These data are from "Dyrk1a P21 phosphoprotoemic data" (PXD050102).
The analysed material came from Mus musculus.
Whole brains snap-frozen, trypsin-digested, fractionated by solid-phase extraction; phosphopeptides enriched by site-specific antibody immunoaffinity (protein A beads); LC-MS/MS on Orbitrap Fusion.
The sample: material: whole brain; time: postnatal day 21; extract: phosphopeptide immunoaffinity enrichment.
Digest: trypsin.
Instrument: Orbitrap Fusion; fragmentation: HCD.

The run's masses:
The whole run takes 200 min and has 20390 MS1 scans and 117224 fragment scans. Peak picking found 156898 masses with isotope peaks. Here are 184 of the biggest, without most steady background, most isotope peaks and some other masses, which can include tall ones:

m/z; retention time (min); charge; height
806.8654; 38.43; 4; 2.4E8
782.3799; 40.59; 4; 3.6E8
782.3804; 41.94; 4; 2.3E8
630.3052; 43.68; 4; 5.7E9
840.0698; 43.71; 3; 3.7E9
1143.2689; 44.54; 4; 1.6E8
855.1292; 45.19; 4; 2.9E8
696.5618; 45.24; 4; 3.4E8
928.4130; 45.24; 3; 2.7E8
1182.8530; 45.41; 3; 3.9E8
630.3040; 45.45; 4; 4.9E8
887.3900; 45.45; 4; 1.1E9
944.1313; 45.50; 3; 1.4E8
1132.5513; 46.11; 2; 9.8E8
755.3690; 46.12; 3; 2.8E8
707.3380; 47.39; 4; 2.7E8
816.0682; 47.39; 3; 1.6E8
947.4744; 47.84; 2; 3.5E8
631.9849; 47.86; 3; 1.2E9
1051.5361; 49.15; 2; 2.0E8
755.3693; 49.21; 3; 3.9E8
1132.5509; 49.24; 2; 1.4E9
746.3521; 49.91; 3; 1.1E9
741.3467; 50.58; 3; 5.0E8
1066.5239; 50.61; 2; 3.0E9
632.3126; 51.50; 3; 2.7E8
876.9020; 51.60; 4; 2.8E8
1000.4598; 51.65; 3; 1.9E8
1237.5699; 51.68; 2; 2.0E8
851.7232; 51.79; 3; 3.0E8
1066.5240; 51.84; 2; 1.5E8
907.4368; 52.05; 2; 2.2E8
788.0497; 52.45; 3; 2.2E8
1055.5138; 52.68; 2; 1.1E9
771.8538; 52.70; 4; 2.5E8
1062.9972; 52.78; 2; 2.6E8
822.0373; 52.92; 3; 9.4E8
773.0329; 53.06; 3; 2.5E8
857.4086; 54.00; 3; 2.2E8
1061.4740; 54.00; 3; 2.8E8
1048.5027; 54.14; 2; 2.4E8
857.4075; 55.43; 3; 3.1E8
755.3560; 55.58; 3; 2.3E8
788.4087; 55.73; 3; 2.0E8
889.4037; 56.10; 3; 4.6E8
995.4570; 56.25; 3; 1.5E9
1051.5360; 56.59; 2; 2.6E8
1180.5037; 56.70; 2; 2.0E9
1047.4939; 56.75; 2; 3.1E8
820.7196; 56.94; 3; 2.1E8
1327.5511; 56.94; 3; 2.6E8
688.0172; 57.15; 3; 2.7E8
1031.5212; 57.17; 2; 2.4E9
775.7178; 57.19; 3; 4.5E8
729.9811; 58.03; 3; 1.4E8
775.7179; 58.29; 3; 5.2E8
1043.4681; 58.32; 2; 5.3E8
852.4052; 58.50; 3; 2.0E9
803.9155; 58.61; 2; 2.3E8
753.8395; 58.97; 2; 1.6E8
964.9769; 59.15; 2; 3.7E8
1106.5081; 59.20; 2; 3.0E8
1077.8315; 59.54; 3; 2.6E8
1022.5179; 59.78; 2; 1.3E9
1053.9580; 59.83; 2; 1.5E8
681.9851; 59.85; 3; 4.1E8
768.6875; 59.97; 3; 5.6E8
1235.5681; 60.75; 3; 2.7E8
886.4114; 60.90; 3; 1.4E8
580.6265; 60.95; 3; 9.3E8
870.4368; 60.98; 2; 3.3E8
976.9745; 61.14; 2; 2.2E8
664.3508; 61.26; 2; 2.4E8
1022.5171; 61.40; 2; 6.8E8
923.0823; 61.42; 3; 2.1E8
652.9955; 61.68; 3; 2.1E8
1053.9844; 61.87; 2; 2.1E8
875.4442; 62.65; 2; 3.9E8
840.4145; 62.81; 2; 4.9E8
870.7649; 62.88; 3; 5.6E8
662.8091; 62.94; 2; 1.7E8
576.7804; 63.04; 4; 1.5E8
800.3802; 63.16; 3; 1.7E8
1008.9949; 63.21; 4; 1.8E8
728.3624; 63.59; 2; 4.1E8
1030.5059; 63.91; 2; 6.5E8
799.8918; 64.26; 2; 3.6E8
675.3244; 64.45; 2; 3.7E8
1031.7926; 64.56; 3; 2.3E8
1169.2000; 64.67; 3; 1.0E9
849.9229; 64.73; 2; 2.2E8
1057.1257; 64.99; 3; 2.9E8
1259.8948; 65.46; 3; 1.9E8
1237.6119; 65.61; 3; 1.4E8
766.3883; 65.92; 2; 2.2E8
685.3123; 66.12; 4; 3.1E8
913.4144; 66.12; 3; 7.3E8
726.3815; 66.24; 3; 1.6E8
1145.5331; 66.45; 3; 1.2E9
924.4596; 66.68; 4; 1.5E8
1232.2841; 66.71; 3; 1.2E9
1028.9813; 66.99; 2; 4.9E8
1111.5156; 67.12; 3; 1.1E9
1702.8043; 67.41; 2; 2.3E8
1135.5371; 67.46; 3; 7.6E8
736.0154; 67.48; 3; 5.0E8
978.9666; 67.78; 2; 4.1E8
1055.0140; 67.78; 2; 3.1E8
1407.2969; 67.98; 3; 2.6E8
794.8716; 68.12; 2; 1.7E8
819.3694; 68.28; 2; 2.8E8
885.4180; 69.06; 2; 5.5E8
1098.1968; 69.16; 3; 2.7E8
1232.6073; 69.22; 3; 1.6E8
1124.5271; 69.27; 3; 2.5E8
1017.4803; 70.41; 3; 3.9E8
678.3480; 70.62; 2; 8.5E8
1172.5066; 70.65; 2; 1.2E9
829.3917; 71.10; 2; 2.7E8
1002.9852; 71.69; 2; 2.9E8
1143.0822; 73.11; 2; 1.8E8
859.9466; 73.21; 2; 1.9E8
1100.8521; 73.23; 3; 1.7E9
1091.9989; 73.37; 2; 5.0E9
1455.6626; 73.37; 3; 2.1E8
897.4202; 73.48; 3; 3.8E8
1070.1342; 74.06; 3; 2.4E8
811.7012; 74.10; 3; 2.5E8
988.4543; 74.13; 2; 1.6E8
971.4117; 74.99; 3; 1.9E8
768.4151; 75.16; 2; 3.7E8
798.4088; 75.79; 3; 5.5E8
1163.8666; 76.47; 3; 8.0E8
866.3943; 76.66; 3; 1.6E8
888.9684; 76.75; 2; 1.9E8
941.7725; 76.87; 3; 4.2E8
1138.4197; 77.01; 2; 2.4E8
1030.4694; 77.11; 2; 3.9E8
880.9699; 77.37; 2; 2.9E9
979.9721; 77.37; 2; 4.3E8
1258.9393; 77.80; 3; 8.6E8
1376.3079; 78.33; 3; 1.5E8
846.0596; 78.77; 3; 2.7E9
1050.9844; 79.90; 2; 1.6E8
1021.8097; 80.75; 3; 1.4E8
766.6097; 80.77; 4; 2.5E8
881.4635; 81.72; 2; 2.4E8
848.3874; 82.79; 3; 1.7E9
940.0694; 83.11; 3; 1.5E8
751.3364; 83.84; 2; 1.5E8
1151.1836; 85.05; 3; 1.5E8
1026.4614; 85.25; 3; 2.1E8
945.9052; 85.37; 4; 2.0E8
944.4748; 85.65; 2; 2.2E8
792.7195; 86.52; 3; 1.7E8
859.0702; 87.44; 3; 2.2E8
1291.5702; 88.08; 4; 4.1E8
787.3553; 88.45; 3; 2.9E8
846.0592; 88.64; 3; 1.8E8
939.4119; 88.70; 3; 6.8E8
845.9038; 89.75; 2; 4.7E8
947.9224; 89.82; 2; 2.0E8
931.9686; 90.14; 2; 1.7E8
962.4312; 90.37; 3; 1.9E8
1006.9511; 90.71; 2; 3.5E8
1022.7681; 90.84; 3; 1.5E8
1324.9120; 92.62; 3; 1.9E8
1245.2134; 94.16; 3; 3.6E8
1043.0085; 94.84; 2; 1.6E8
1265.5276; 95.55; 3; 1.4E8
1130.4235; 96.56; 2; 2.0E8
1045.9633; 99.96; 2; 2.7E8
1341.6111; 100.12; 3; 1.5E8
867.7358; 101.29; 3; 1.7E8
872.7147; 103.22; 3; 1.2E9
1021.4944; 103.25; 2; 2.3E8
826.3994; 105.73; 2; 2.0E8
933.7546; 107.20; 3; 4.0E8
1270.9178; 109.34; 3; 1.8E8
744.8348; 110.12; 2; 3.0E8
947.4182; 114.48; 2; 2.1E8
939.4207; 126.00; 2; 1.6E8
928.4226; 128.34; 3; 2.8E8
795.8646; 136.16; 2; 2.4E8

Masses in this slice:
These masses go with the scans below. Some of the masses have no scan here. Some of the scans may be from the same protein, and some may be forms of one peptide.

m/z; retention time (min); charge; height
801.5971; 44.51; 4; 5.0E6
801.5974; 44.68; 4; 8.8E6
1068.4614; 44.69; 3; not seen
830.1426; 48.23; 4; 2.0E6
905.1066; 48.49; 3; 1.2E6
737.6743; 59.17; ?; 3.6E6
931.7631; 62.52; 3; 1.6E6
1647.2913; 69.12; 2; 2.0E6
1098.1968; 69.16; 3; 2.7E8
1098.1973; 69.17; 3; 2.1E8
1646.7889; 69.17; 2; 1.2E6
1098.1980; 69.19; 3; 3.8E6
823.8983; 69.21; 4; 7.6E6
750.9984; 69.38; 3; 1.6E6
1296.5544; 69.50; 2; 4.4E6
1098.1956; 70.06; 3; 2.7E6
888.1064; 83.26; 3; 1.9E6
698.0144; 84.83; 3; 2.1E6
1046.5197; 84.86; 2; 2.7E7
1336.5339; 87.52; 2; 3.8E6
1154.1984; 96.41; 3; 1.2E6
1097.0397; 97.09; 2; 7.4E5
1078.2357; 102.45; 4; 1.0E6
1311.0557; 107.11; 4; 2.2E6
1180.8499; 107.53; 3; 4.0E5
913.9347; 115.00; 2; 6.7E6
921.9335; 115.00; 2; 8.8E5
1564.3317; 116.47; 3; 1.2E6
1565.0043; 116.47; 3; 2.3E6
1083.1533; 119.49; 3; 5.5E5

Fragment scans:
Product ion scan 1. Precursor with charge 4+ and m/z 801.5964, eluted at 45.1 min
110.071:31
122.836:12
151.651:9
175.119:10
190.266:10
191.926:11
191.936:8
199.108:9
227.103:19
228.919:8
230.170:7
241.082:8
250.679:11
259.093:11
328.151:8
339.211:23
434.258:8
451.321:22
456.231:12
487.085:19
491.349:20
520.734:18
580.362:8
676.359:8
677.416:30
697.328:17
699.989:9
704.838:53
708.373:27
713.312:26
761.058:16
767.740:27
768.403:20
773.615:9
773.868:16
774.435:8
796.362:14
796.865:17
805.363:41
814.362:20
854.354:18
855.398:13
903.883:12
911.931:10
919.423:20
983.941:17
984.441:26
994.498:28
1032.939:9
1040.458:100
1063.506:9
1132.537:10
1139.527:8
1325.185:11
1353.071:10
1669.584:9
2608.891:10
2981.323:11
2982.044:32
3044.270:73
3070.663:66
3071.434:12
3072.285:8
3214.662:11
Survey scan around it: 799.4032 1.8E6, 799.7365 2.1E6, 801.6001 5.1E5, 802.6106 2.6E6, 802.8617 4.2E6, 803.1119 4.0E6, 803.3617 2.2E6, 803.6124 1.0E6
Fragment annotation: imm H at 110.07, y1 at 175.12, internal PET at 328.15, b1 at 434.26, y4 at 456.23, y9^2+ at 520.73, b10-98^2+ at 697.33, b3 at 708.37, y6 at 713.31, y7-18 at 796.36, b12-98^2+ at 805.36, y7 at 814.36, b12^2+ at 854.35, b13^2+ at 903.88, b14-98^2+ at 919.42, b15-98^2+ at 983.94, b15-98^2+ 13C at 984.44, b15^2+ at 1032.94, y9 at 1040.46, b6 at 1063.51, y10 at 1139.53
ID: [TMTpro]-EHHPEEGFS[Phospho]GSEVEEVPETPC[Carbamidomethyl]GSHR - 0.85; alternatively [TMTpro]-EHHPEEGFSGS[Phospho]EVEEVPETPC[Carbamidomethyl]GSHR - 0.10
Same sequence; the site is what is uncertain.

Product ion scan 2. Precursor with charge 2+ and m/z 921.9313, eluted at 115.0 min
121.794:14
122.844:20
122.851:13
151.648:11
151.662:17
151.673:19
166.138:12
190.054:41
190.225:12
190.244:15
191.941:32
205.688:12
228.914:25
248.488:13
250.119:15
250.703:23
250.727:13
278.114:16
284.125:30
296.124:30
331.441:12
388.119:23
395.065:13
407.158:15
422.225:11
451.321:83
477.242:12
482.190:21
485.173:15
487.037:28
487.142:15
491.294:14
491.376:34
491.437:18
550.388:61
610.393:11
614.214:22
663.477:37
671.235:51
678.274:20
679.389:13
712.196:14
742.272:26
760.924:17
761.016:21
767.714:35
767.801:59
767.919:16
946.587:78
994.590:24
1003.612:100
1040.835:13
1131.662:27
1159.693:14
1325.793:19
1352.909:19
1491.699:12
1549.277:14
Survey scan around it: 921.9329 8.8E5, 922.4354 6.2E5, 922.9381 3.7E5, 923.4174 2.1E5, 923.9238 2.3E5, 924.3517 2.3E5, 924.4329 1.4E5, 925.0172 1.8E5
Fragment annotation: b1 at 190.05, internal PEG at 284.13, b3-98 at 388.12, y1 at 451.32, b4-98 at 485.17, y2 at 550.39, b5-98 at 614.21, y3 at 663.48, b6-98 at 671.24, y11^2+ at 679.39, b5 at 712.20, b7-98 at 742.27, y6 at 946.59, y7 at 1003.61, y9 at 1131.66
ID: [Acetyl]-M[Oxidation]ES[Phospho]PEGAGPGEIVK[TMTpro] - 0.99

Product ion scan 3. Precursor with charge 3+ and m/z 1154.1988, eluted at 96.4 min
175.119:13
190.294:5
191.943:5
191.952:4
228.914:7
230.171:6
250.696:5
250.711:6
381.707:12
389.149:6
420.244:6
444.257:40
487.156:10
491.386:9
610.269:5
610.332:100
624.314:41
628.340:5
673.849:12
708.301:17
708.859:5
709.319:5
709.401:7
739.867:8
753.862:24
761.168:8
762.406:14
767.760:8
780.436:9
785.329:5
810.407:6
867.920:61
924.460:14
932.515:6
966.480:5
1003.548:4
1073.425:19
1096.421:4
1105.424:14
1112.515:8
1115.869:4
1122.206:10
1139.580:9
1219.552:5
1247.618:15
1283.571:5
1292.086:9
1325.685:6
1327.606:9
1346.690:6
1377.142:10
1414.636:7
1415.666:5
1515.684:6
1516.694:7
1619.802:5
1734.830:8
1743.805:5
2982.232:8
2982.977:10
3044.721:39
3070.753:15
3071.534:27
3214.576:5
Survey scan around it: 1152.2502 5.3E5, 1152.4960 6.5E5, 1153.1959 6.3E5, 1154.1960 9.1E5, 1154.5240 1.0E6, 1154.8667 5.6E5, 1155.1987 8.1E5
Fragment annotation: y1 at 175.12, b4^2+ at 381.71, internal C[Carbamidomethyl]ID at 389.15, y4 at 444.26, y6-98 at 610.33, b9^2+ at 624.31, b10^2+ at 673.85, y7-98 at 709.40, b11^2+ at 753.86, b4 at 762.41, y8-98 at 780.44, b12^2+ at 810.41, b13^2+ at 867.92, b14^2+ at 924.46, b6 at 932.52, b15-17^2+ at 966.48, b7 at 1003.55, b17^2+ at 1112.52, y12-98 at 1139.58, y12-18 at 1219.55, b9 at 1247.62, b21-17^2+ at 1283.57, b21^2+ at 1292.09, b22^2+ at 1327.61, b10 at 1346.69, b23^2+ at 1377.14, y14-98 at 1414.64, y15-98 at 1515.68, y15-98 13C at 1516.69, b12 at 1619.80, b13 at 1734.83, y17-98 at 1743.81
ID: [TMTpro]-GREDAVAEDVC[Carbamidomethyl]IDLTC[Carbamidomethyl]DSGSQAVPS[Phospho]PATR - 0.99

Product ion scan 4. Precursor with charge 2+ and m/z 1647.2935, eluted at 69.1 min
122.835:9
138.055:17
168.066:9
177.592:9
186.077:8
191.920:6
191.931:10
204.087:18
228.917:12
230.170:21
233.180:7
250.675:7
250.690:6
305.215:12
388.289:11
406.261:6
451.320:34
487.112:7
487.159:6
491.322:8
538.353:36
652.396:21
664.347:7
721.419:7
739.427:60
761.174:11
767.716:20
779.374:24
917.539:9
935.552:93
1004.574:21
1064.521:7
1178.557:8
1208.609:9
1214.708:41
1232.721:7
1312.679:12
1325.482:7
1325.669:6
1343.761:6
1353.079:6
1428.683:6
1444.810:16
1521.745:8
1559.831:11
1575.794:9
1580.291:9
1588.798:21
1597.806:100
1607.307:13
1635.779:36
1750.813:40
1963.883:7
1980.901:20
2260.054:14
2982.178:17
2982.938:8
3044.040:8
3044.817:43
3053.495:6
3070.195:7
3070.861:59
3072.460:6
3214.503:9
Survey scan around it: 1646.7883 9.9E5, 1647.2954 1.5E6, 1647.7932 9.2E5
Fragment annotation: whole tag at 305.22, b1 at 406.26, y1 at 451.32, y2 at 538.35, y3 at 652.40, b3 at 664.35, y4-18 at 721.42, y4 at 739.43, b4 at 779.37, y6-18 at 917.54, y6 at 935.55, y7-98 at 1004.57, b6 at 1064.52, b7 at 1178.56, y19-98^2+ at 1208.61, y9-98 at 1214.71, y9 at 1312.68, y10-98 at 1343.76, y11-98 at 1444.81, y12-98 at 1559.83, precursor-98^2+ at 1597.81, b11 at 1635.78, b12 at 1750.81, b14-17 at 1963.88, b14 at 1980.90, b17-98 at 2260.05
ID: [TMTpro]-TEEDRENTQIDDTEPLS[Phospho]PVSNSK[TMTpro] at M+1 - 0.99

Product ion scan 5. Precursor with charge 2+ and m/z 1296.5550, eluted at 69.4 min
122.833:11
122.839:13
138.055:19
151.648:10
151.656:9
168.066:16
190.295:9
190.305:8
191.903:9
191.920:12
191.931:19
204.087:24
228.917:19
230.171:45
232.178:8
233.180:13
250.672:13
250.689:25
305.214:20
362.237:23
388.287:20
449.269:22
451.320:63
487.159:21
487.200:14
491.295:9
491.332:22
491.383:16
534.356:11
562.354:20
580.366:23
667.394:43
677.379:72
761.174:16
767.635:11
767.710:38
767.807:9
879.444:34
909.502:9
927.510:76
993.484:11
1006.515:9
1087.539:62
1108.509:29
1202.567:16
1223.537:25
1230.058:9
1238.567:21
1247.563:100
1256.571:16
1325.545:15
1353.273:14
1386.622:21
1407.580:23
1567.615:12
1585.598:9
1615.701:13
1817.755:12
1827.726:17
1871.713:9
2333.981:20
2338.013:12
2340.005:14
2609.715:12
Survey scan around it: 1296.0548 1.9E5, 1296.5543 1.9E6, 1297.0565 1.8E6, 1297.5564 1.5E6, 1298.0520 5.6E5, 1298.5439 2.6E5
Fragment annotation: whole tag at 305.21, b1 at 362.24, b2 at 449.27, y1 at 451.32, a3 at 534.36, b3 at 562.35, y2 at 580.37, y3 at 667.39, b4 at 677.38, b6 at 879.44, y5-18 at 909.50, y5 at 927.51, b7 at 993.48, y6 at 1087.54, b8 at 1108.51, y7 at 1202.57, b9 at 1223.54, precursor-98^2+ at 1247.56, y9-98 at 1386.62, b11-98 at 1407.58, b12-98 at 1567.62, y11-98 at 1615.70, y13-98 at 1817.76, b14-98 at 1827.73
ID: [TMTpro]-GSLDSDNDDS[Phospho]DC[Carbamidomethyl]PYSEK[TMTpro] - 0.99

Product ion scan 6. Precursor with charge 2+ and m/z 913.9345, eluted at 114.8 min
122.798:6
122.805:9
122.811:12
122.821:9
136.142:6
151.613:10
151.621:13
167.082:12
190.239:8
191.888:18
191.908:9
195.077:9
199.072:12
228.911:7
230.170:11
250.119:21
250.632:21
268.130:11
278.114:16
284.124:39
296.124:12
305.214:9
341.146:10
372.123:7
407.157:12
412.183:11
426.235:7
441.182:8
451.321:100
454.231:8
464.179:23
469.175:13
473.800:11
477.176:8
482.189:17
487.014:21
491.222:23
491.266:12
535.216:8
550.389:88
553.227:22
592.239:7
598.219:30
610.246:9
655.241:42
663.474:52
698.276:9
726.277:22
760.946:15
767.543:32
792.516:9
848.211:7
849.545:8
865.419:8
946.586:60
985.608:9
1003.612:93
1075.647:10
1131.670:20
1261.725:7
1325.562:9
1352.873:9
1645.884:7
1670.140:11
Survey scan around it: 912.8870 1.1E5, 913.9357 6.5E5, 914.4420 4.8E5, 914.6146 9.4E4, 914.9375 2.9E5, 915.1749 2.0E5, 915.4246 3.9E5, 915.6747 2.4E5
Compared with scan 2, the neutral mass is about 15.99 Da lighter. Shared peaks include that scan's y1, y2, y3, y6, y7 and y9.
Fragment annotation: internal PEG at 284.12, whole tag at 305.21, internal GPGE at 341.15, b3-98 at 372.12, internal PEGAG at 412.18, y1 at 451.32, b4-98 at 469.18, y2 at 550.39, b5-98 at 598.22, b6-98 at 655.24, y3 at 663.47, b7-98 at 726.28, y4 at 792.52, y5 at 849.55, y6 at 946.59, y7-18 at 985.61, y7 at 1003.61, y9 at 1131.67
ID: [Acetyl]-MES[Phospho]PEGAGPGEIVK[TMTpro] - 0.99

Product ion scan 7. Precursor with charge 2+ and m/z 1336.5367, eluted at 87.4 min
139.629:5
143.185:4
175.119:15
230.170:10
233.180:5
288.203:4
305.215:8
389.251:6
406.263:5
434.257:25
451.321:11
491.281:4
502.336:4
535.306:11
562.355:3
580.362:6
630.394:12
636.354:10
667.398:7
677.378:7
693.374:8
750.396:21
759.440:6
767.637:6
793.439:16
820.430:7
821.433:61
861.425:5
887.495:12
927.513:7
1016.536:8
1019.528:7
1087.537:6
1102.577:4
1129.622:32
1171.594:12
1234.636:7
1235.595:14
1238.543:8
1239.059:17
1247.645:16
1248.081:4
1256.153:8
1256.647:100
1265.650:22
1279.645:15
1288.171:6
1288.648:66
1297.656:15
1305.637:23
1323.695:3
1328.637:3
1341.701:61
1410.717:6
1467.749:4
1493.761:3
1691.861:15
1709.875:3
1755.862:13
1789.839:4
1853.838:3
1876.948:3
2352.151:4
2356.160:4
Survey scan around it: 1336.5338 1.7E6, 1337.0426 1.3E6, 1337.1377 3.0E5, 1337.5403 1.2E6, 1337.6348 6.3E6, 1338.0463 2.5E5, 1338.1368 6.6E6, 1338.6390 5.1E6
Against scan 5, the neutral mass is about 79.96 Da heavier. Recurring here: that scan's b3, b4, y1, y2, y3, y5 and y6.
Fragment annotation: whole tag at 305.22, y1 at 451.32, b3 at 562.36, y2 at 580.36, y3 at 667.40, b4 at 677.38, b6-98 at 861.43, y5 at 927.51, y6 at 1087.54
ID: [TMTpro]-GSLDS[Phospho]DNDDS[Phospho]DC[Carbamidomethyl]PYSEK[TMTpro] - 0.90

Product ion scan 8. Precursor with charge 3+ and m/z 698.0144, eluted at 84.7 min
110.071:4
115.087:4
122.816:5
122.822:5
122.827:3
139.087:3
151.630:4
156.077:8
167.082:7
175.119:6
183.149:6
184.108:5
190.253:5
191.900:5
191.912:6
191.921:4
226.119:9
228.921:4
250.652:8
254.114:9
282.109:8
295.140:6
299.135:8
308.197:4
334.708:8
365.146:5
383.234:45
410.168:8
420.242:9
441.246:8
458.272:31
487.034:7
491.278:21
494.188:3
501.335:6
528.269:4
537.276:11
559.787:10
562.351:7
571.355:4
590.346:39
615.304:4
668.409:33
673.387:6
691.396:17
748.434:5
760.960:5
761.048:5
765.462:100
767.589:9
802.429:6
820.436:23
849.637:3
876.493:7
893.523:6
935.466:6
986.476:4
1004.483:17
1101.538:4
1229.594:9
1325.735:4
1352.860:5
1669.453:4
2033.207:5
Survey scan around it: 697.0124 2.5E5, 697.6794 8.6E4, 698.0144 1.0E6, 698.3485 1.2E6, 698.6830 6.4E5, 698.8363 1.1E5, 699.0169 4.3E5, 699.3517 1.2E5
Fragment annotation: y1 at 175.12, internal PQ at 226.12, internal PPL at 308.20, y6^2+ at 334.71, y7^2+ at 383.23, b1 at 420.24, y4-17 at 441.25, y4 at 458.27, b2 at 491.28, a3 at 562.35, y5 at 571.36, b3 at 590.35, y6 at 668.41, b4-18 at 673.39, b4 at 691.40, y7-17 at 748.43, y7 at 765.46, b5-18 at 802.43, b5 at 820.44, y8-17 at 876.49, y8 at 893.52, b6 at 935.47, b7-98 at 1004.48, b8-98 at 1101.54, b9-98 at 1229.59
ID: [TMTpro]-DAVTEDS[Phospho]PQPPLPSVR - 0.99

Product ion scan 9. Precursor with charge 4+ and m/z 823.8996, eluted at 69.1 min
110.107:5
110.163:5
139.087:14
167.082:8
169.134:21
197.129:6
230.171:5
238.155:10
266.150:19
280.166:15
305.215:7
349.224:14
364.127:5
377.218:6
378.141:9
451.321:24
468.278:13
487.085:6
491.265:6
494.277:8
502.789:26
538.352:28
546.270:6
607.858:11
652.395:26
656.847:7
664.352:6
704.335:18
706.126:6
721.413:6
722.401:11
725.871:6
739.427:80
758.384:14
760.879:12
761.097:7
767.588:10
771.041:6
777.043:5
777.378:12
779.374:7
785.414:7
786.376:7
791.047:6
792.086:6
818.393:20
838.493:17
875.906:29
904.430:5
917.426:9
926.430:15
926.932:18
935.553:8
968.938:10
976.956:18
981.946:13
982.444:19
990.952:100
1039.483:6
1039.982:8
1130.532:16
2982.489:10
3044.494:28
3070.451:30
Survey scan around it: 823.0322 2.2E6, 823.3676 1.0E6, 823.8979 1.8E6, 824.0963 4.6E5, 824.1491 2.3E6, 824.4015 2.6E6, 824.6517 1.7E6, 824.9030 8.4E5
Fragment annotation: internal PV-28 at 169.13, internal PV at 197.13, whole tag at 305.22, internal S[Phospho]PV at 364.13, internal PLS[Phospho] at 378.14, y1 at 451.32, y6^2+ at 468.28, y7-98^2+ at 502.79, y2 at 538.35, y9-98^2+ at 607.86, y3 at 652.40, y9^2+ at 656.85, b3 at 664.35, b9^2+ at 704.34, y4-18 at 721.41, y4-17 at 722.40, y4 at 739.43, b10^2+ at 760.88, b4 at 779.37, b11^2+ at 818.39, y5 at 838.49, b12^2+ at 875.91, b13-18^2+ at 917.43, b13^2+ at 926.43, b13^2+ 13C at 926.93, y6 at 935.55, b14-18^2+ at 981.95, b14-17^2+ at 982.44, b14^2+ at 990.95, b15^2+ at 1039.48, b15^2+ 13C at 1039.98, b17-98^2+ at 1130.53
ID: [TMTpro]-TEEDRENTQIDDTEPLS[Phospho]PVSNSK[TMTpro] - 0.99

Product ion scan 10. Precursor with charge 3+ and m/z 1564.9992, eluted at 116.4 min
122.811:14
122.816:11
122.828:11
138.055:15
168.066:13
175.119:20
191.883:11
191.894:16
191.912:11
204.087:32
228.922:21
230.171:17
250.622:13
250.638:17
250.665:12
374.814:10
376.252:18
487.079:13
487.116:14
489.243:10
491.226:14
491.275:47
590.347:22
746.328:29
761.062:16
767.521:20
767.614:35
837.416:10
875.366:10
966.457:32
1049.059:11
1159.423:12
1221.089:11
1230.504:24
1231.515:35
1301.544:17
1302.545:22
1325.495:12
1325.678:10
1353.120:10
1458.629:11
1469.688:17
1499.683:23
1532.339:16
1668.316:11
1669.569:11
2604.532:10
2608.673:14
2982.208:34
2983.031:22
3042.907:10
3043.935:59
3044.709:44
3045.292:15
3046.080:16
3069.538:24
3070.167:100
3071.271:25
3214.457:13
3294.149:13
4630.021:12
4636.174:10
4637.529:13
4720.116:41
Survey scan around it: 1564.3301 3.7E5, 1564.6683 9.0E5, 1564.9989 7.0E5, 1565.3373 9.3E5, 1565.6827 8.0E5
Fragment annotation: y1 at 175.12, b1 at 376.25, y4 at 489.24, b2 at 491.28, b3 at 590.35, y6 at 746.33, b5 at 837.42, y7 at 875.37, b6 at 966.46, y10 at 1230.50, y10 13C at 1231.52, y11 at 1301.54, y11 13C at 1302.55
ID: [TMTpro]-ADVSC[Carbamidomethyl]EPLEEVEK[TMTpro]C[Carbamidomethyl]S[Phospho]DS[Phospho]QSWEGVAPEEEPC[Carbamidomethyl]AENR at M+2 - 0.30; alternatively [TMTpro]-ADVSC[Carbamidomethyl]EPLEEVEK[TMTpro]C[Carbamidomethyl]S[Phospho]DSQS[Phospho]WEGVAPEEEPC[Carbamidomethyl]AENR at M+2 - 0.30; alternatively [TMTpro]-ADVSC[Carbamidomethyl]EPLEEVEK[TMTpro]C[Carbamidomethyl]SDS[Phospho]QS[Phospho]WEGVAPEEEPC[Carbamidomethyl]AENR at M+2 - 0.25
Same sequence; the site is what is uncertain.

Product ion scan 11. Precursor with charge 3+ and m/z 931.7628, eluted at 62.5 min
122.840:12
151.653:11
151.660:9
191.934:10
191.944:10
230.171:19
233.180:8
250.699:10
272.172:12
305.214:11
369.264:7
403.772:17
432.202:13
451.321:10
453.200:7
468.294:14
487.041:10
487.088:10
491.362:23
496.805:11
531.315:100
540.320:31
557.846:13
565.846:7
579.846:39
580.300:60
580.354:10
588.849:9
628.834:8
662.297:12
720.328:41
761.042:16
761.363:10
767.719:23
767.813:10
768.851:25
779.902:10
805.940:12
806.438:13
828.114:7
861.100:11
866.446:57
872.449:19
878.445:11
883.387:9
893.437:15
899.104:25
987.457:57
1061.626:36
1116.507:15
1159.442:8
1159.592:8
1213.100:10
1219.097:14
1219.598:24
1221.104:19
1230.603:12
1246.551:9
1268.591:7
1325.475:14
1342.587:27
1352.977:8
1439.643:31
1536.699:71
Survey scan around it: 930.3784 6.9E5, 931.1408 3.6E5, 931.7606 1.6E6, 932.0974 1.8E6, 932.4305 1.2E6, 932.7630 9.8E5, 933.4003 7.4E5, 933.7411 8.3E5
Fragment annotation: y2 at 272.17, whole tag at 305.21, b1^2+ at 369.26, b2-98^2+ at 403.77, y3 at 432.20, internal PPEE at 453.20, b3-98^2+ at 468.29, b4-98^2+ at 496.81, b5-98^2+ at 580.30, b6-98^2+ at 628.83, y5 at 662.30, y12^2+ at 720.33, y6 at 761.36, y13^2+ at 768.85, precursor-98^3+ at 899.10, y8 at 987.46, y9 at 1116.51, b5-98 at 1159.59, y11 at 1342.59, y12 at 1439.64, y13 at 1536.70
ID: [TMTpro]-K[TMTpro]S[Phospho]EGS[Phospho]PPPEEPEVTEC[Carbamidomethyl]PR - 0.99

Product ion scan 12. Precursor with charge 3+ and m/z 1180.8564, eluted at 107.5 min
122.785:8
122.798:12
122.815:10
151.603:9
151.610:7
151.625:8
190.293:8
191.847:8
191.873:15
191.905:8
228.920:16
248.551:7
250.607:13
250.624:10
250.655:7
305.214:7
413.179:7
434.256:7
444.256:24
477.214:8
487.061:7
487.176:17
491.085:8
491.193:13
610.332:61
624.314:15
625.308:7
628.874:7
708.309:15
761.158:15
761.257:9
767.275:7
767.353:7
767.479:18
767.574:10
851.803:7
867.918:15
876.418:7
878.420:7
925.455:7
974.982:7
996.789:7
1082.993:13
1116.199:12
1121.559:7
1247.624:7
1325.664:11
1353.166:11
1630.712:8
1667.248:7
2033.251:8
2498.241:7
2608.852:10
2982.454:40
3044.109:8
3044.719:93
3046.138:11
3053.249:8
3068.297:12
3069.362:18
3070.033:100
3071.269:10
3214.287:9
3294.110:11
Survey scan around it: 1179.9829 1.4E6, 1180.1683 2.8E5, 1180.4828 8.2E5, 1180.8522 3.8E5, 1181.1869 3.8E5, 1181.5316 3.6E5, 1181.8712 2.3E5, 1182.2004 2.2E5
Fragment annotation: whole tag at 305.21, y4 at 444.26, y6-98 at 610.33, b9^2+ at 624.31, y6 at 708.31, b13^2+ at 867.92, y8 at 878.42, b15^2+ at 974.98, b9 at 1247.62
ID: [TMTpro]-GREDAVAEDVC[Carbamidomethyl]IDLTC[Carbamidomethyl]DS[Phospho]GSQAVPS[Phospho]PATR - 0.35; alternatively [TMTpro]-GREDAVAEDVC[Carbamidomethyl]IDLTC[Carbamidomethyl]DSGS[Phospho]QAVPS[Phospho]PATR - 0.25
Same sequence; the site is what is uncertain.

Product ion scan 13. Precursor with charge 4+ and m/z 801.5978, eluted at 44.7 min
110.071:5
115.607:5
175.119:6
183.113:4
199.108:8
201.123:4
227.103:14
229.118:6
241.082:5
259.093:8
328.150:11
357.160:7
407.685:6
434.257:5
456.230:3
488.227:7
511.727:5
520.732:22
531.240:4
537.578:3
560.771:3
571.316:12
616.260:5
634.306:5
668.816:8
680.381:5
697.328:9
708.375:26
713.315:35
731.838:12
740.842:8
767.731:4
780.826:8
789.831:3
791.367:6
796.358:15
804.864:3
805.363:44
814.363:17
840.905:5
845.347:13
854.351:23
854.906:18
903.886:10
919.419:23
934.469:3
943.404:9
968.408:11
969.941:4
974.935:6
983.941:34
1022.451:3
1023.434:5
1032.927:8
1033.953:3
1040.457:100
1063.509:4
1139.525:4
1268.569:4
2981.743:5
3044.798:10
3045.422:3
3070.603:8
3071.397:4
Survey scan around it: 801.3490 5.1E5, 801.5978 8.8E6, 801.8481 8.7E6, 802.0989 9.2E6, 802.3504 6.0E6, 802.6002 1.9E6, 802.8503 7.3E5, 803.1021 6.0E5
The same precursor as scan 1 and at about the same time. The peaks in common include that scan's b15^2+, y1, y4, y6, y7, y9, y9^2+ and y10.
Fragment annotation: imm H at 110.07, y1 at 175.12, internal TP at 199.11, internal EV-28 at 201.12, internal PE at 227.10, internal EV at 229.12, internal EE-18 at 241.08, internal EE at 259.09, internal PET at 328.15, y6^2+ at 357.16, y7^2+ at 407.69, b1 at 434.26, y4 at 456.23, y9-18^2+ at 511.73, y9^2+ at 520.73, b7^2+ at 560.77, b2 at 571.32, y5 at 616.26, b8^2+ at 634.31, b9-98^2+ at 668.82, a3 at 680.38, b10-98^2+ at 697.33, b3 at 708.38, y6 at 713.32, b11-98^2+ at 740.84, b11-18^2+ at 780.83, b11^2+ at 789.83, y7-18 at 796.36, b12-98^2+ at 805.36, y7 at 814.36, b12-18^2+ at 845.35, b12^2+ at 854.35, b13^2+ at 903.89, b14-98^2+ at 919.42, b5 at 934.47, y8 at 943.40, b14^2+ at 968.41, b15-98^2+ at 983.94, y9-18 at 1022.45, y9-17 at 1023.43, b15^2+ at 1032.93, y9 at 1040.46, b6 at 1063.51, y10 at 1139.53, y11 at 1268.57
ID: [TMTpro]-EHHPEEGFS[Phospho]GSEVEEVPETPC[Carbamidomethyl]GSHR - 0.98

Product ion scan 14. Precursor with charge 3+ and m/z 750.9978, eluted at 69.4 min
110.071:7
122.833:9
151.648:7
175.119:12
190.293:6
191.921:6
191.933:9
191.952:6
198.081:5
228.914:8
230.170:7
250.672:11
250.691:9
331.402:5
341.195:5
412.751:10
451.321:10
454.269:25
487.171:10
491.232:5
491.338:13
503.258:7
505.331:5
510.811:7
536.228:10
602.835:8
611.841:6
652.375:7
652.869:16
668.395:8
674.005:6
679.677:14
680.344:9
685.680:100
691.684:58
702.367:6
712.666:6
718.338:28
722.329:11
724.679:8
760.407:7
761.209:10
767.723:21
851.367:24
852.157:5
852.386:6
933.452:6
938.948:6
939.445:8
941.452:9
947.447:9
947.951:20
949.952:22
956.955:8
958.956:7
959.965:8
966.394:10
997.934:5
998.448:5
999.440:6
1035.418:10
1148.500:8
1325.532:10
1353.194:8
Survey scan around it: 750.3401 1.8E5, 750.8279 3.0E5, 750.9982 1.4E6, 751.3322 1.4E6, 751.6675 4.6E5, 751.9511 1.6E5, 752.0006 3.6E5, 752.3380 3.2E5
Fragment annotation: y1 at 175.12, b4^2+ at 412.75, b5-98^2+ at 454.27, b5^2+ at 503.26, b2 at 505.33, b6-98^2+ at 510.81, y4 at 536.23, b3 at 668.40, precursor-98^3+ at 718.34, y6 at 722.33, y7 at 851.37, y8 at 966.39, y9-98 at 1035.42, y10-98 at 1148.50
ID: [TMTpro]-SLYRT[Phospho]LS[Phospho]DESVC[Carbamidomethyl]SNR - 0.99

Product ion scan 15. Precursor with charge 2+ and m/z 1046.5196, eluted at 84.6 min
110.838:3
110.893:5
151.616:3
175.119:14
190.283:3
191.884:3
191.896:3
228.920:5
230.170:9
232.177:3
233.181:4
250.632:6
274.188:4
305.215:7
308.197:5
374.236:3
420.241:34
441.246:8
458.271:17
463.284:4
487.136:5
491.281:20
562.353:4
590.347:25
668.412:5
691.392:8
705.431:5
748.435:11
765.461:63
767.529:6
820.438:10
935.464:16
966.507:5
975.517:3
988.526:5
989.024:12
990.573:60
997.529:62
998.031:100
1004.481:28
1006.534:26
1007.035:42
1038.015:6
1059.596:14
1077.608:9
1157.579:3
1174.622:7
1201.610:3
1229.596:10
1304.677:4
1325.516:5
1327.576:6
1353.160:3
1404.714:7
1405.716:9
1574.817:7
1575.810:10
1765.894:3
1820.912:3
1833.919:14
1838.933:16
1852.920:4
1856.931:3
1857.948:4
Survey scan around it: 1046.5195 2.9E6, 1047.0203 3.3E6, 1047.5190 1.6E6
Same neutral mass as scan 8, at another charge and at about the same time. Shared peaks include that scan's b3, b4, b5, b6, y1, y4, y6 and y7.
Fragment annotation: y1 at 175.12, y2 at 274.19, whole tag at 305.22, internal PPL at 308.20, b1 at 420.24, y4-17 at 441.25, y4 at 458.27, a2 at 463.28, b2 at 491.28, a3 at 562.35, b3 at 590.35, y6 at 668.41, b4 at 691.39, y7-17 at 748.44, y7 at 765.46, b5 at 820.44, b6 at 935.46, y9 at 990.57, precursor-98^2+ at 997.53, precursor-98^2+ 13C at 998.03, b7-98 at 1004.48, y10-98 at 1059.60, y10 at 1157.58, y11-98 at 1174.62, b9-98 at 1229.60, b9 at 1327.58, y13-98 at 1404.71, y13-98 13C at 1405.72, y15-98 at 1574.82, y15-98 13C at 1575.81
ID: [TMTpro]-DAVTEDS[Phospho]PQPPLPSVR - 0.99

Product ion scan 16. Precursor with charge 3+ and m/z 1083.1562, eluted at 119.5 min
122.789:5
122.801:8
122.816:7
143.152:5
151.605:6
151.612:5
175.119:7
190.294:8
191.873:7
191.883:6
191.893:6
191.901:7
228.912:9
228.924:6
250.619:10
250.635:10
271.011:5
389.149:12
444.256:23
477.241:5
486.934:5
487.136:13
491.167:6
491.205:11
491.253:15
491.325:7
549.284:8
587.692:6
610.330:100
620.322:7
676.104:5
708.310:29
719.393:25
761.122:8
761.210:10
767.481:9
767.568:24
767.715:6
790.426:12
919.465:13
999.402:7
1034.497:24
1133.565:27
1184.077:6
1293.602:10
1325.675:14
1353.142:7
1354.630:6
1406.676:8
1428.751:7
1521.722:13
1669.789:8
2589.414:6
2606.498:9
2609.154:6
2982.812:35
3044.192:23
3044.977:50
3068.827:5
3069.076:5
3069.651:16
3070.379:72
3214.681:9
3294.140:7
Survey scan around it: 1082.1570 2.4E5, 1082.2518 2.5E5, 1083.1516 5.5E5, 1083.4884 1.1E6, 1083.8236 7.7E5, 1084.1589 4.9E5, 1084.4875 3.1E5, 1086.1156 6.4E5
Against scan 3, the neutral mass is about 213.13 Da lighter. The peaks in common include that scan's y1 and y4. Shifted by that mass: scan 3's b4 to 549.28 (b2 here), b6 to 719.39 (b4 here), b7 to 790.43 (b5 here), b9 to 1034.50 (b7 here), b10 to 1133.57 (b8 here).
Fragment annotation: y1 at 175.12, internal C[Carbamidomethyl]ID at 389.15, y4 at 444.26, b2 at 549.28, y6-98 at 610.33, b3 at 620.32, y6 at 708.31, b4 at 719.39, b5 at 790.43, b6 at 919.47, b7 at 1034.50, b8 at 1133.57, b9 at 1293.60, b10 at 1406.68, b11 at 1521.72
ID: [TMTpro]-EDAVAEDVC[Carbamidomethyl]IDLTC[Carbamidomethyl]DSGSQAVPS[Phospho]PATR - 0.99

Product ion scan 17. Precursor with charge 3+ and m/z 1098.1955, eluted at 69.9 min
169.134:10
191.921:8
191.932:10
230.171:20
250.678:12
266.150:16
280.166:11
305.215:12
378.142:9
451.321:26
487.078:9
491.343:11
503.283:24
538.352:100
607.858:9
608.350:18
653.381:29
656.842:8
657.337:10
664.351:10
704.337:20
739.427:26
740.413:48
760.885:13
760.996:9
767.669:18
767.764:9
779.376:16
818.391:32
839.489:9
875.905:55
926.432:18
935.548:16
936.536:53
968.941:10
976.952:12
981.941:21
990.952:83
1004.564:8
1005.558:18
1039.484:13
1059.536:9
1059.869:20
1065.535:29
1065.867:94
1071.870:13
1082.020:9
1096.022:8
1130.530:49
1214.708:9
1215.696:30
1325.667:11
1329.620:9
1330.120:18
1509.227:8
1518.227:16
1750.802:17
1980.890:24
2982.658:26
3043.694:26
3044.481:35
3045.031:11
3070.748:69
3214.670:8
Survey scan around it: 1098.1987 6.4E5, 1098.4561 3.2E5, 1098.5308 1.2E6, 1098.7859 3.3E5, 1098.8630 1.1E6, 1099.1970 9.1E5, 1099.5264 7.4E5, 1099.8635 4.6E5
Same neutral mass as scan 9, at another charge. Recurring here: scan 9's b13^2+, b14^2+, b15^2+, y1, y2, y4, y6 and y9^2+.
Fragment annotation: whole tag at 305.22, internal PLS[Phospho] at 378.14, y1 at 451.32, y2 at 538.35, y9-98^2+ at 607.86, y9^2+ at 656.84, b3 at 664.35, b9^2+ at 704.34, y4 at 739.43, b10^2+ at 760.89, b4 at 779.38, b11^2+ at 818.39, b12^2+ at 875.91, b13^2+ at 926.43, y6 at 935.55, b14-18^2+ at 981.94, b14^2+ at 990.95, y7-98 at 1004.56, b15^2+ at 1039.48, precursor-98^3+ at 1065.54, precursor-98^3+ 13C at 1065.87, b16^2+ at 1096.02, b17-98^2+ at 1130.53, y9-98 at 1214.71, b12 at 1750.80, b14 at 1980.89
ID: [TMTpro]-TEEDRENTQIDDTEPLS[Phospho]PVSNSK[TMTpro] - 0.99

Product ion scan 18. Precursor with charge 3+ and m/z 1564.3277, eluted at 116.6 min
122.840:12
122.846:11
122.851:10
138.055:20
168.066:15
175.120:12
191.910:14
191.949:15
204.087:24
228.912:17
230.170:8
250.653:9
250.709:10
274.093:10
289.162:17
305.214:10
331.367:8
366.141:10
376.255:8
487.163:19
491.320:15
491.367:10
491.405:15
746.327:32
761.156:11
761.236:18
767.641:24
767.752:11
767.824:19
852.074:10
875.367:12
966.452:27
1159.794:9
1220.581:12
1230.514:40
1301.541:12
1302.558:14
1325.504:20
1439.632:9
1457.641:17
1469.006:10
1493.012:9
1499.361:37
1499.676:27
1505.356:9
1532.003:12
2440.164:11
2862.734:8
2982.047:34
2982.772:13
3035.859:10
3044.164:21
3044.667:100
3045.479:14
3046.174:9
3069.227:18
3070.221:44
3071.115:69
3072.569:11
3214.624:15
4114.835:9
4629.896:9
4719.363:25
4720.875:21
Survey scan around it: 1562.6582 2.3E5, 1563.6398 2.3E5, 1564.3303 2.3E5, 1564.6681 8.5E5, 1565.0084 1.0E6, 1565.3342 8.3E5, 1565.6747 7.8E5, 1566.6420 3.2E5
Fragment annotation: y1 at 175.12, y2 at 289.16, whole tag at 305.21, b1 at 376.26, y6 at 746.33, y7 at 875.37, b6 at 966.45, b16-17^2+ at 1220.58, y10 at 1230.51, y11 at 1301.54, y13-18 at 1439.63, y13 at 1457.64, b16-17 at 2440.16
ID: [TMTpro]-ADVSC[Carbamidomethyl]EPLEEVEK[TMTpro]C[Carbamidomethyl]SDS[Phospho]QS[Phospho]WEGVAPEEEPC[Carbamidomethyl]AENR - 0.35; alternatively [TMTpro]-ADVSC[Carbamidomethyl]EPLEEVEK[TMTpro]C[Carbamidomethyl]S[Phospho]DS[Phospho]QSWEGVAPEEEPC[Carbamidomethyl]AENR - 0.25; alternatively [TMTpro]-ADVSC[Carbamidomethyl]EPLEEVEK[TMTpro]C[Carbamidomethyl]S[Phospho]DSQS[Phospho]WEGVAPEEEPC[Carbamidomethyl]AENR - 0.25
Same sequence; the site is what is uncertain.

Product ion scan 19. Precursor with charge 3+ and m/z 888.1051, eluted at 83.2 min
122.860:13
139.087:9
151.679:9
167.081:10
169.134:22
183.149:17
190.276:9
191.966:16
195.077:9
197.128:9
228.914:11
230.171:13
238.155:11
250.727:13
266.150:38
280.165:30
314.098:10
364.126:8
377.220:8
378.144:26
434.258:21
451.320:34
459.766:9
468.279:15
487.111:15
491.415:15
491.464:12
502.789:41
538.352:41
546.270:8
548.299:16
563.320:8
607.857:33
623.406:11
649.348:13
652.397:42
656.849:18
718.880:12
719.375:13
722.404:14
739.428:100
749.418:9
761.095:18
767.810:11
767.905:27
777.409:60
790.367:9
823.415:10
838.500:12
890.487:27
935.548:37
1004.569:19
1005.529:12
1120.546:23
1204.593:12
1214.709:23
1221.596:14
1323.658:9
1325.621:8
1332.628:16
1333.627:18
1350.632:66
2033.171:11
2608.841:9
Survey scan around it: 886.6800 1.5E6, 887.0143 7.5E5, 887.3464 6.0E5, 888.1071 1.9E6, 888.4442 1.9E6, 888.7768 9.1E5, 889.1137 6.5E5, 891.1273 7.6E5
Relative to scan 17, this peptide measures about 630.27 Da lighter. Shared peaks include that scan's y1, y2, y4, y6 and y9^2+. Shifted by that mass: that scan's b12 to 1120.55 (b7 here), b14 to 1350.63 (b9 here).
Fragment annotation: internal PV-28 at 169.13, internal PV at 197.13, internal S[Phospho]PV at 364.13, internal PLS[Phospho] at 378.14, b1 at 434.26, y1 at 451.32, y6-17^2+ at 459.77, y6^2+ at 468.28, y7-98^2+ at 502.79, y2 at 538.35, b2 at 548.30, y9-98^2+ at 607.86, b3 at 649.35, y3 at 652.40, y9^2+ at 656.85, y4-17 at 722.40, y4 at 739.43, a4 at 749.42, b4 at 777.41, y5 at 838.50, b5 at 890.49, y6 at 935.55, y7-98 at 1004.57, b6 at 1005.53, b7 at 1120.55, y9-98 at 1214.71, b8 at 1221.60, b9-18 at 1332.63, b9-18 13C at 1333.63, b9 at 1350.63
ID: [TMTpro]-ENTQIDDTEPLS[Phospho]PVSNSK[TMTpro] - 0.99

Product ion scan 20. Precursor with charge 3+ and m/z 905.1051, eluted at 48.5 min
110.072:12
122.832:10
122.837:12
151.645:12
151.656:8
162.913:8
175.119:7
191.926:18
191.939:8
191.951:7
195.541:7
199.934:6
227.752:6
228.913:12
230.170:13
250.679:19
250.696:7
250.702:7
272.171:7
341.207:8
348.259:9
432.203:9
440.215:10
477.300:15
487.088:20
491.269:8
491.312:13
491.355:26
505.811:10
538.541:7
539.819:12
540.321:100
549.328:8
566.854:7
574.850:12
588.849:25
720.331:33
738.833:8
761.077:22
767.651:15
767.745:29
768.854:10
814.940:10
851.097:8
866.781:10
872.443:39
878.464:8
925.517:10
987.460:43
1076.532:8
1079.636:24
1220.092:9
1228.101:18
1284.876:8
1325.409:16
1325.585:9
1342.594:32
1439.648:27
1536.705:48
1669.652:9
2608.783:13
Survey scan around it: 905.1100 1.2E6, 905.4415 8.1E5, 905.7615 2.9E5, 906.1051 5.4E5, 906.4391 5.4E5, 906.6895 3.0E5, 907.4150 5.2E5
Compared with scan 11, this peptide measures about 79.97 Da lighter. Shared peaks include scan 11's y2, y3, y8, y11, y12, y12^2+, y13 and y13^2+.
Fragment annotation: y1 at 175.12, y2 at 272.17, y3 at 432.20, b3^2+ at 477.30, b4^2+ at 505.81, b5-98^2+ at 540.32, b6-98^2+ at 588.85, y12^2+ at 720.33, y13^2+ at 768.85, b10-98^2+ at 814.94, precursor-98^3+ at 872.44, y8 at 987.46, b5-98 at 1079.64, y11 at 1342.59, y12 at 1439.65, y13 at 1536.71
ID: [TMTpro]-K[TMTpro]SEGS[Phospho]PPPEEPEVTEC[Carbamidomethyl]PR - 0.99

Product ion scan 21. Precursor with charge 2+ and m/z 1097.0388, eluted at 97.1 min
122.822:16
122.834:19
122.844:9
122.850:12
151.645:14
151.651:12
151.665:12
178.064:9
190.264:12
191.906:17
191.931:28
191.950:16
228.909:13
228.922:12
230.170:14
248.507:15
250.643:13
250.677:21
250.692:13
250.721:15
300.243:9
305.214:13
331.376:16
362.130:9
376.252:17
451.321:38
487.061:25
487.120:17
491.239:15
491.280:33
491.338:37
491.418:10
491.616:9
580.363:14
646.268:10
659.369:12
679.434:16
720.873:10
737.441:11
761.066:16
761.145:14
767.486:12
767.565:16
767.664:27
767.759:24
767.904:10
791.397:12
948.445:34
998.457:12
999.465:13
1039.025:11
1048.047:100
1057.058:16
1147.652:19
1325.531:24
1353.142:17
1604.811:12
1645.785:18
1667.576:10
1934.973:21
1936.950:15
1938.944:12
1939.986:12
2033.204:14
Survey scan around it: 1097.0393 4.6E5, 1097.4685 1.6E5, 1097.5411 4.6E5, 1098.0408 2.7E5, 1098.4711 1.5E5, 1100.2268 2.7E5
Fragment annotation: whole tag at 305.21, b1 at 376.25, y1 at 451.32, b2 at 491.28, y2 at 580.36, b4-98 at 659.37, y3 at 679.43, b6-98 at 948.45, precursor-98^2+ at 1048.05, y7 at 1147.65, y11-98 at 1604.81
ID: [TMTpro]-ADVS[Phospho]C[Carbamidomethyl]EPLEEVEK[TMTpro] - 0.99

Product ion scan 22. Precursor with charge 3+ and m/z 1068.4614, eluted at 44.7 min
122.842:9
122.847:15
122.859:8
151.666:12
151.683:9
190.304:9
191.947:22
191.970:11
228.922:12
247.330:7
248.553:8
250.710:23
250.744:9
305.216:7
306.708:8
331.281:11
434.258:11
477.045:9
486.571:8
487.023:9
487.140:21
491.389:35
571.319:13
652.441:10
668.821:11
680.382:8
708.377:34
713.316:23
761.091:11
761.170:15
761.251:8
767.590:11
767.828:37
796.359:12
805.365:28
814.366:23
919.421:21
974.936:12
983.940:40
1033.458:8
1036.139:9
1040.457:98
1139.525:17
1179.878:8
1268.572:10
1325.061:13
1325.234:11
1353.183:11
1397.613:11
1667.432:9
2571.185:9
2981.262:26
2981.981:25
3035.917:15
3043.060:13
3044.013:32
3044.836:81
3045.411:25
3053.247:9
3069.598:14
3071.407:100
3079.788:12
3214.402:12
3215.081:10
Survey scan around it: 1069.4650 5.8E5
The same neutral mass as scan 13, at another charge and at about the same time. Shared peaks include that scan's b1, b2, b3, y6, y7, y9, y10 and y11.
Fragment annotation: whole tag at 305.22, b1 at 434.26, b2 at 571.32, b9-98^2+ at 668.82, a3 at 680.38, b3 at 708.38, y6 at 713.32, y7-18 at 796.36, b12-98^2+ at 805.37, y7 at 814.37, b14-98^2+ at 919.42, b15-98^2+ at 983.94, y9 at 1040.46, y10 at 1139.53, y11 at 1268.57, y12 at 1397.61
ID: [TMTpro]-EHHPEEGFS[Phospho]GSEVEEVPETPC[Carbamidomethyl]GSHR - 0.80; alternatively [TMTpro]-EHHPEEGFSGS[Phospho]EVEEVPETPC[Carbamidomethyl]GSHR - 0.05
Same sequence; the site is what is uncertain.

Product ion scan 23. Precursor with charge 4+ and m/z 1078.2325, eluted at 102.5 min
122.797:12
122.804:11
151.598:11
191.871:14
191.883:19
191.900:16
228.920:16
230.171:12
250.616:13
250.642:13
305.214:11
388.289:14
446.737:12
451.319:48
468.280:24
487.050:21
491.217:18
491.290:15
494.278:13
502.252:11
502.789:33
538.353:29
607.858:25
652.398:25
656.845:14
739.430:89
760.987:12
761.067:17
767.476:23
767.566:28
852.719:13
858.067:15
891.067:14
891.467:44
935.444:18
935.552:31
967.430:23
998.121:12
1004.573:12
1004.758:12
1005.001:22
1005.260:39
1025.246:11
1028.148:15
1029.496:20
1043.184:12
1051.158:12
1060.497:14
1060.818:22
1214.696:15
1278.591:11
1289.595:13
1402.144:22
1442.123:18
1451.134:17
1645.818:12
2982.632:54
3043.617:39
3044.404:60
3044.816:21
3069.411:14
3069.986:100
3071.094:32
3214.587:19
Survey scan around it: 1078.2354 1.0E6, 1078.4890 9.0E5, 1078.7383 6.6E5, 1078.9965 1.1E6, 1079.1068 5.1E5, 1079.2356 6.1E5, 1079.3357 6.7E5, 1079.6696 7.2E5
Fragment annotation: whole tag at 305.21, y1 at 451.32, y6^2+ at 468.28, y7-98^2+ at 502.79, y2 at 538.35, y9-98^2+ at 607.86, y3 at 652.40, y9^2+ at 656.85, y4 at 739.43, b6-98 at 891.47, y6 at 935.55, y7-98 at 1004.57
ID: [TMTpro]-MESLGS[Phospho]PRT[Phospho]EEDRENTQIDDTEPLS[Phospho]PVSNSK[TMTpro] - 0.30; alternatively [TMTpro]-MESLGS[Phospho]PRTEEDRENT[Phospho]QIDDTEPLS[Phospho]PVSNSK[TMTpro] - 0.30; alternatively [TMTpro]-MESLGS[Phospho]PRTEEDRENTQIDDT[Phospho]EPLS[Phospho]PVSNSK[TMTpro] - 0.15
Same sequence; the site is what is uncertain.

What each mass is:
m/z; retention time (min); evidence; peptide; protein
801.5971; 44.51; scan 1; [TMTpro]-EHHPEEGFS[Phospho]GSEVEEVPETPC[Carbamidomethyl]GSHR (site uncertain); Tp53bp1
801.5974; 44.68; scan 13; [TMTpro]-EHHPEEGFS[Phospho]GSEVEEVPETPC[Carbamidomethyl]GSHR; Tp53bp1
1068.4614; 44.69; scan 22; [TMTpro]-EHHPEEGFS[Phospho]GSEVEEVPETPC[Carbamidomethyl]GSHR (site uncertain); Tp53bp1
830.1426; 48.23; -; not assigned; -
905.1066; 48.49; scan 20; [TMTpro]-K[TMTpro]SEGS[Phospho]PPPEEPEVTEC[Carbamidomethyl]PR; Sipa1l2
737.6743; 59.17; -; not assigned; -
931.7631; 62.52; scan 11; [TMTpro]-K[TMTpro]S[Phospho]EGS[Phospho]PPPEEPEVTEC[Carbamidomethyl]PR; Sipa1l2
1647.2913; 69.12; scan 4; [TMTpro]-TEEDRENTQIDDTEPLS[Phospho]PVSNSK[TMTpro] at M+1; Tp53bp1
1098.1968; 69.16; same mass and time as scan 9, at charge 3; [TMTpro]-TEEDRENTQIDDTEPLS[Phospho]PVSNSK[TMTpro]; Tp53bp1
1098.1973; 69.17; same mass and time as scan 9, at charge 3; [TMTpro]-TEEDRENTQIDDTEPLS[Phospho]PVSNSK[TMTpro]; Tp53bp1
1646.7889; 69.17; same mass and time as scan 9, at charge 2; [TMTpro]-TEEDRENTQIDDTEPLS[Phospho]PVSNSK[TMTpro]; Tp53bp1
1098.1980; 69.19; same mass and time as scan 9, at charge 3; [TMTpro]-TEEDRENTQIDDTEPLS[Phospho]PVSNSK[TMTpro]; Tp53bp1
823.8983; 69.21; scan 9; [TMTpro]-TEEDRENTQIDDTEPLS[Phospho]PVSNSK[TMTpro]; Tp53bp1
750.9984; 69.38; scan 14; [TMTpro]-SLYRT[Phospho]LS[Phospho]DESVC[Carbamidomethyl]SNR; Sipa1l2
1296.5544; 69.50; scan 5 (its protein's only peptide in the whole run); [TMTpro]-GSLDSDNDDS[Phospho]DC[Carbamidomethyl]PYSEK[TMTpro]; Slc4a4 (rests on one peptide)
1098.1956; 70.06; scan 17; [TMTpro]-TEEDRENTQIDDTEPLS[Phospho]PVSNSK[TMTpro]; Tp53bp1
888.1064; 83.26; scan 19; [TMTpro]-ENTQIDDTEPLS[Phospho]PVSNSK[TMTpro]; Tp53bp1
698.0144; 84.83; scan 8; [TMTpro]-DAVTEDS[Phospho]PQPPLPSVR; Tp53bp1
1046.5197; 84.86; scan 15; [TMTpro]-DAVTEDS[Phospho]PQPPLPSVR; Tp53bp1
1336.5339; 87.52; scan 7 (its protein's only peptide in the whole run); [TMTpro]-GSLDS[Phospho]DNDDS[Phospho]DC[Carbamidomethyl]PYSEK[TMTpro]; Slc4a4 (rests on one peptide)
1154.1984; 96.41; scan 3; [TMTpro]-GREDAVAEDVC[Carbamidomethyl]IDLTC[Carbamidomethyl]DSGSQAVPS[Phospho]PATR; Tp53bp1
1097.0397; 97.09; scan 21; [TMTpro]-ADVS[Phospho]C[Carbamidomethyl]EPLEEVEK[TMTpro]; Tp53bp1
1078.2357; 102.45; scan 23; [TMTpro]-MESLGS[Phospho]PRT[Phospho]EEDRENTQIDDTEPLS[Phospho]PVSNSK[TMTpro] (only a guess); Tp53bp1, if the peptide is right
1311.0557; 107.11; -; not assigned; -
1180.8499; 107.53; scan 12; [TMTpro]-GREDAVAEDVC[Carbamidomethyl]IDLTC[Carbamidomethyl]DS[Phospho]GSQAVPS[Phospho]PATR (only a guess); Tp53bp1, if the peptide is right
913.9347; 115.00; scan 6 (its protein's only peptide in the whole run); [Acetyl]-MES[Phospho]PEGAGPGEIVK[TMTpro]; Dbndd1 (rests on one peptide)
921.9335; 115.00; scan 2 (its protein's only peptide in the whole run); [Acetyl]-M[Oxidation]ES[Phospho]PEGAGPGEIVK[TMTpro]; Dbndd1 (rests on one peptide)
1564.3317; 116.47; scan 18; [TMTpro]-ADVSC[Carbamidomethyl]EPLEEVEK[TMTpro]C[Carbamidomethyl]SDS[Phospho]QS[Phospho]WEGVAPEEEPC[Carbamidomethyl]AENR (site uncertain); Tp53bp1
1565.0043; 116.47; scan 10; [TMTpro]-ADVSC[Carbamidomethyl]EPLEEVEK[TMTpro]C[Carbamidomethyl]S[Phospho]DS[Phospho]QSWEGVAPEEEPC[Carbamidomethyl]AENR at M+2 (site uncertain); Tp53bp1
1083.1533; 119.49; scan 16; [TMTpro]-EDAVAEDVC[Carbamidomethyl]IDLTC[Carbamidomethyl]DSGSQAVPS[Phospho]PATR; Tp53bp1

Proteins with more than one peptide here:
- Scans 1, 3, 4, 8, 9, 10, 13, 15, 16, 17, 18, 19, 21 and 22: 8 peptides of TP53-binding protein 1 (Tp53bp1, P70399). These scans cover residues 536-558, 598-626, 644-668, 760-793 and 816-831 of its 1969 residues. Scans 12 and 23 may belong here too.
- Scans 11, 14 and 20: 2 peptides of Signal-induced proliferation-associated 1-like protein 2 (Sipa1l2, Q80TE4). These scans cover residues 1402-1419 and 1482-1496 of its 1722 residues.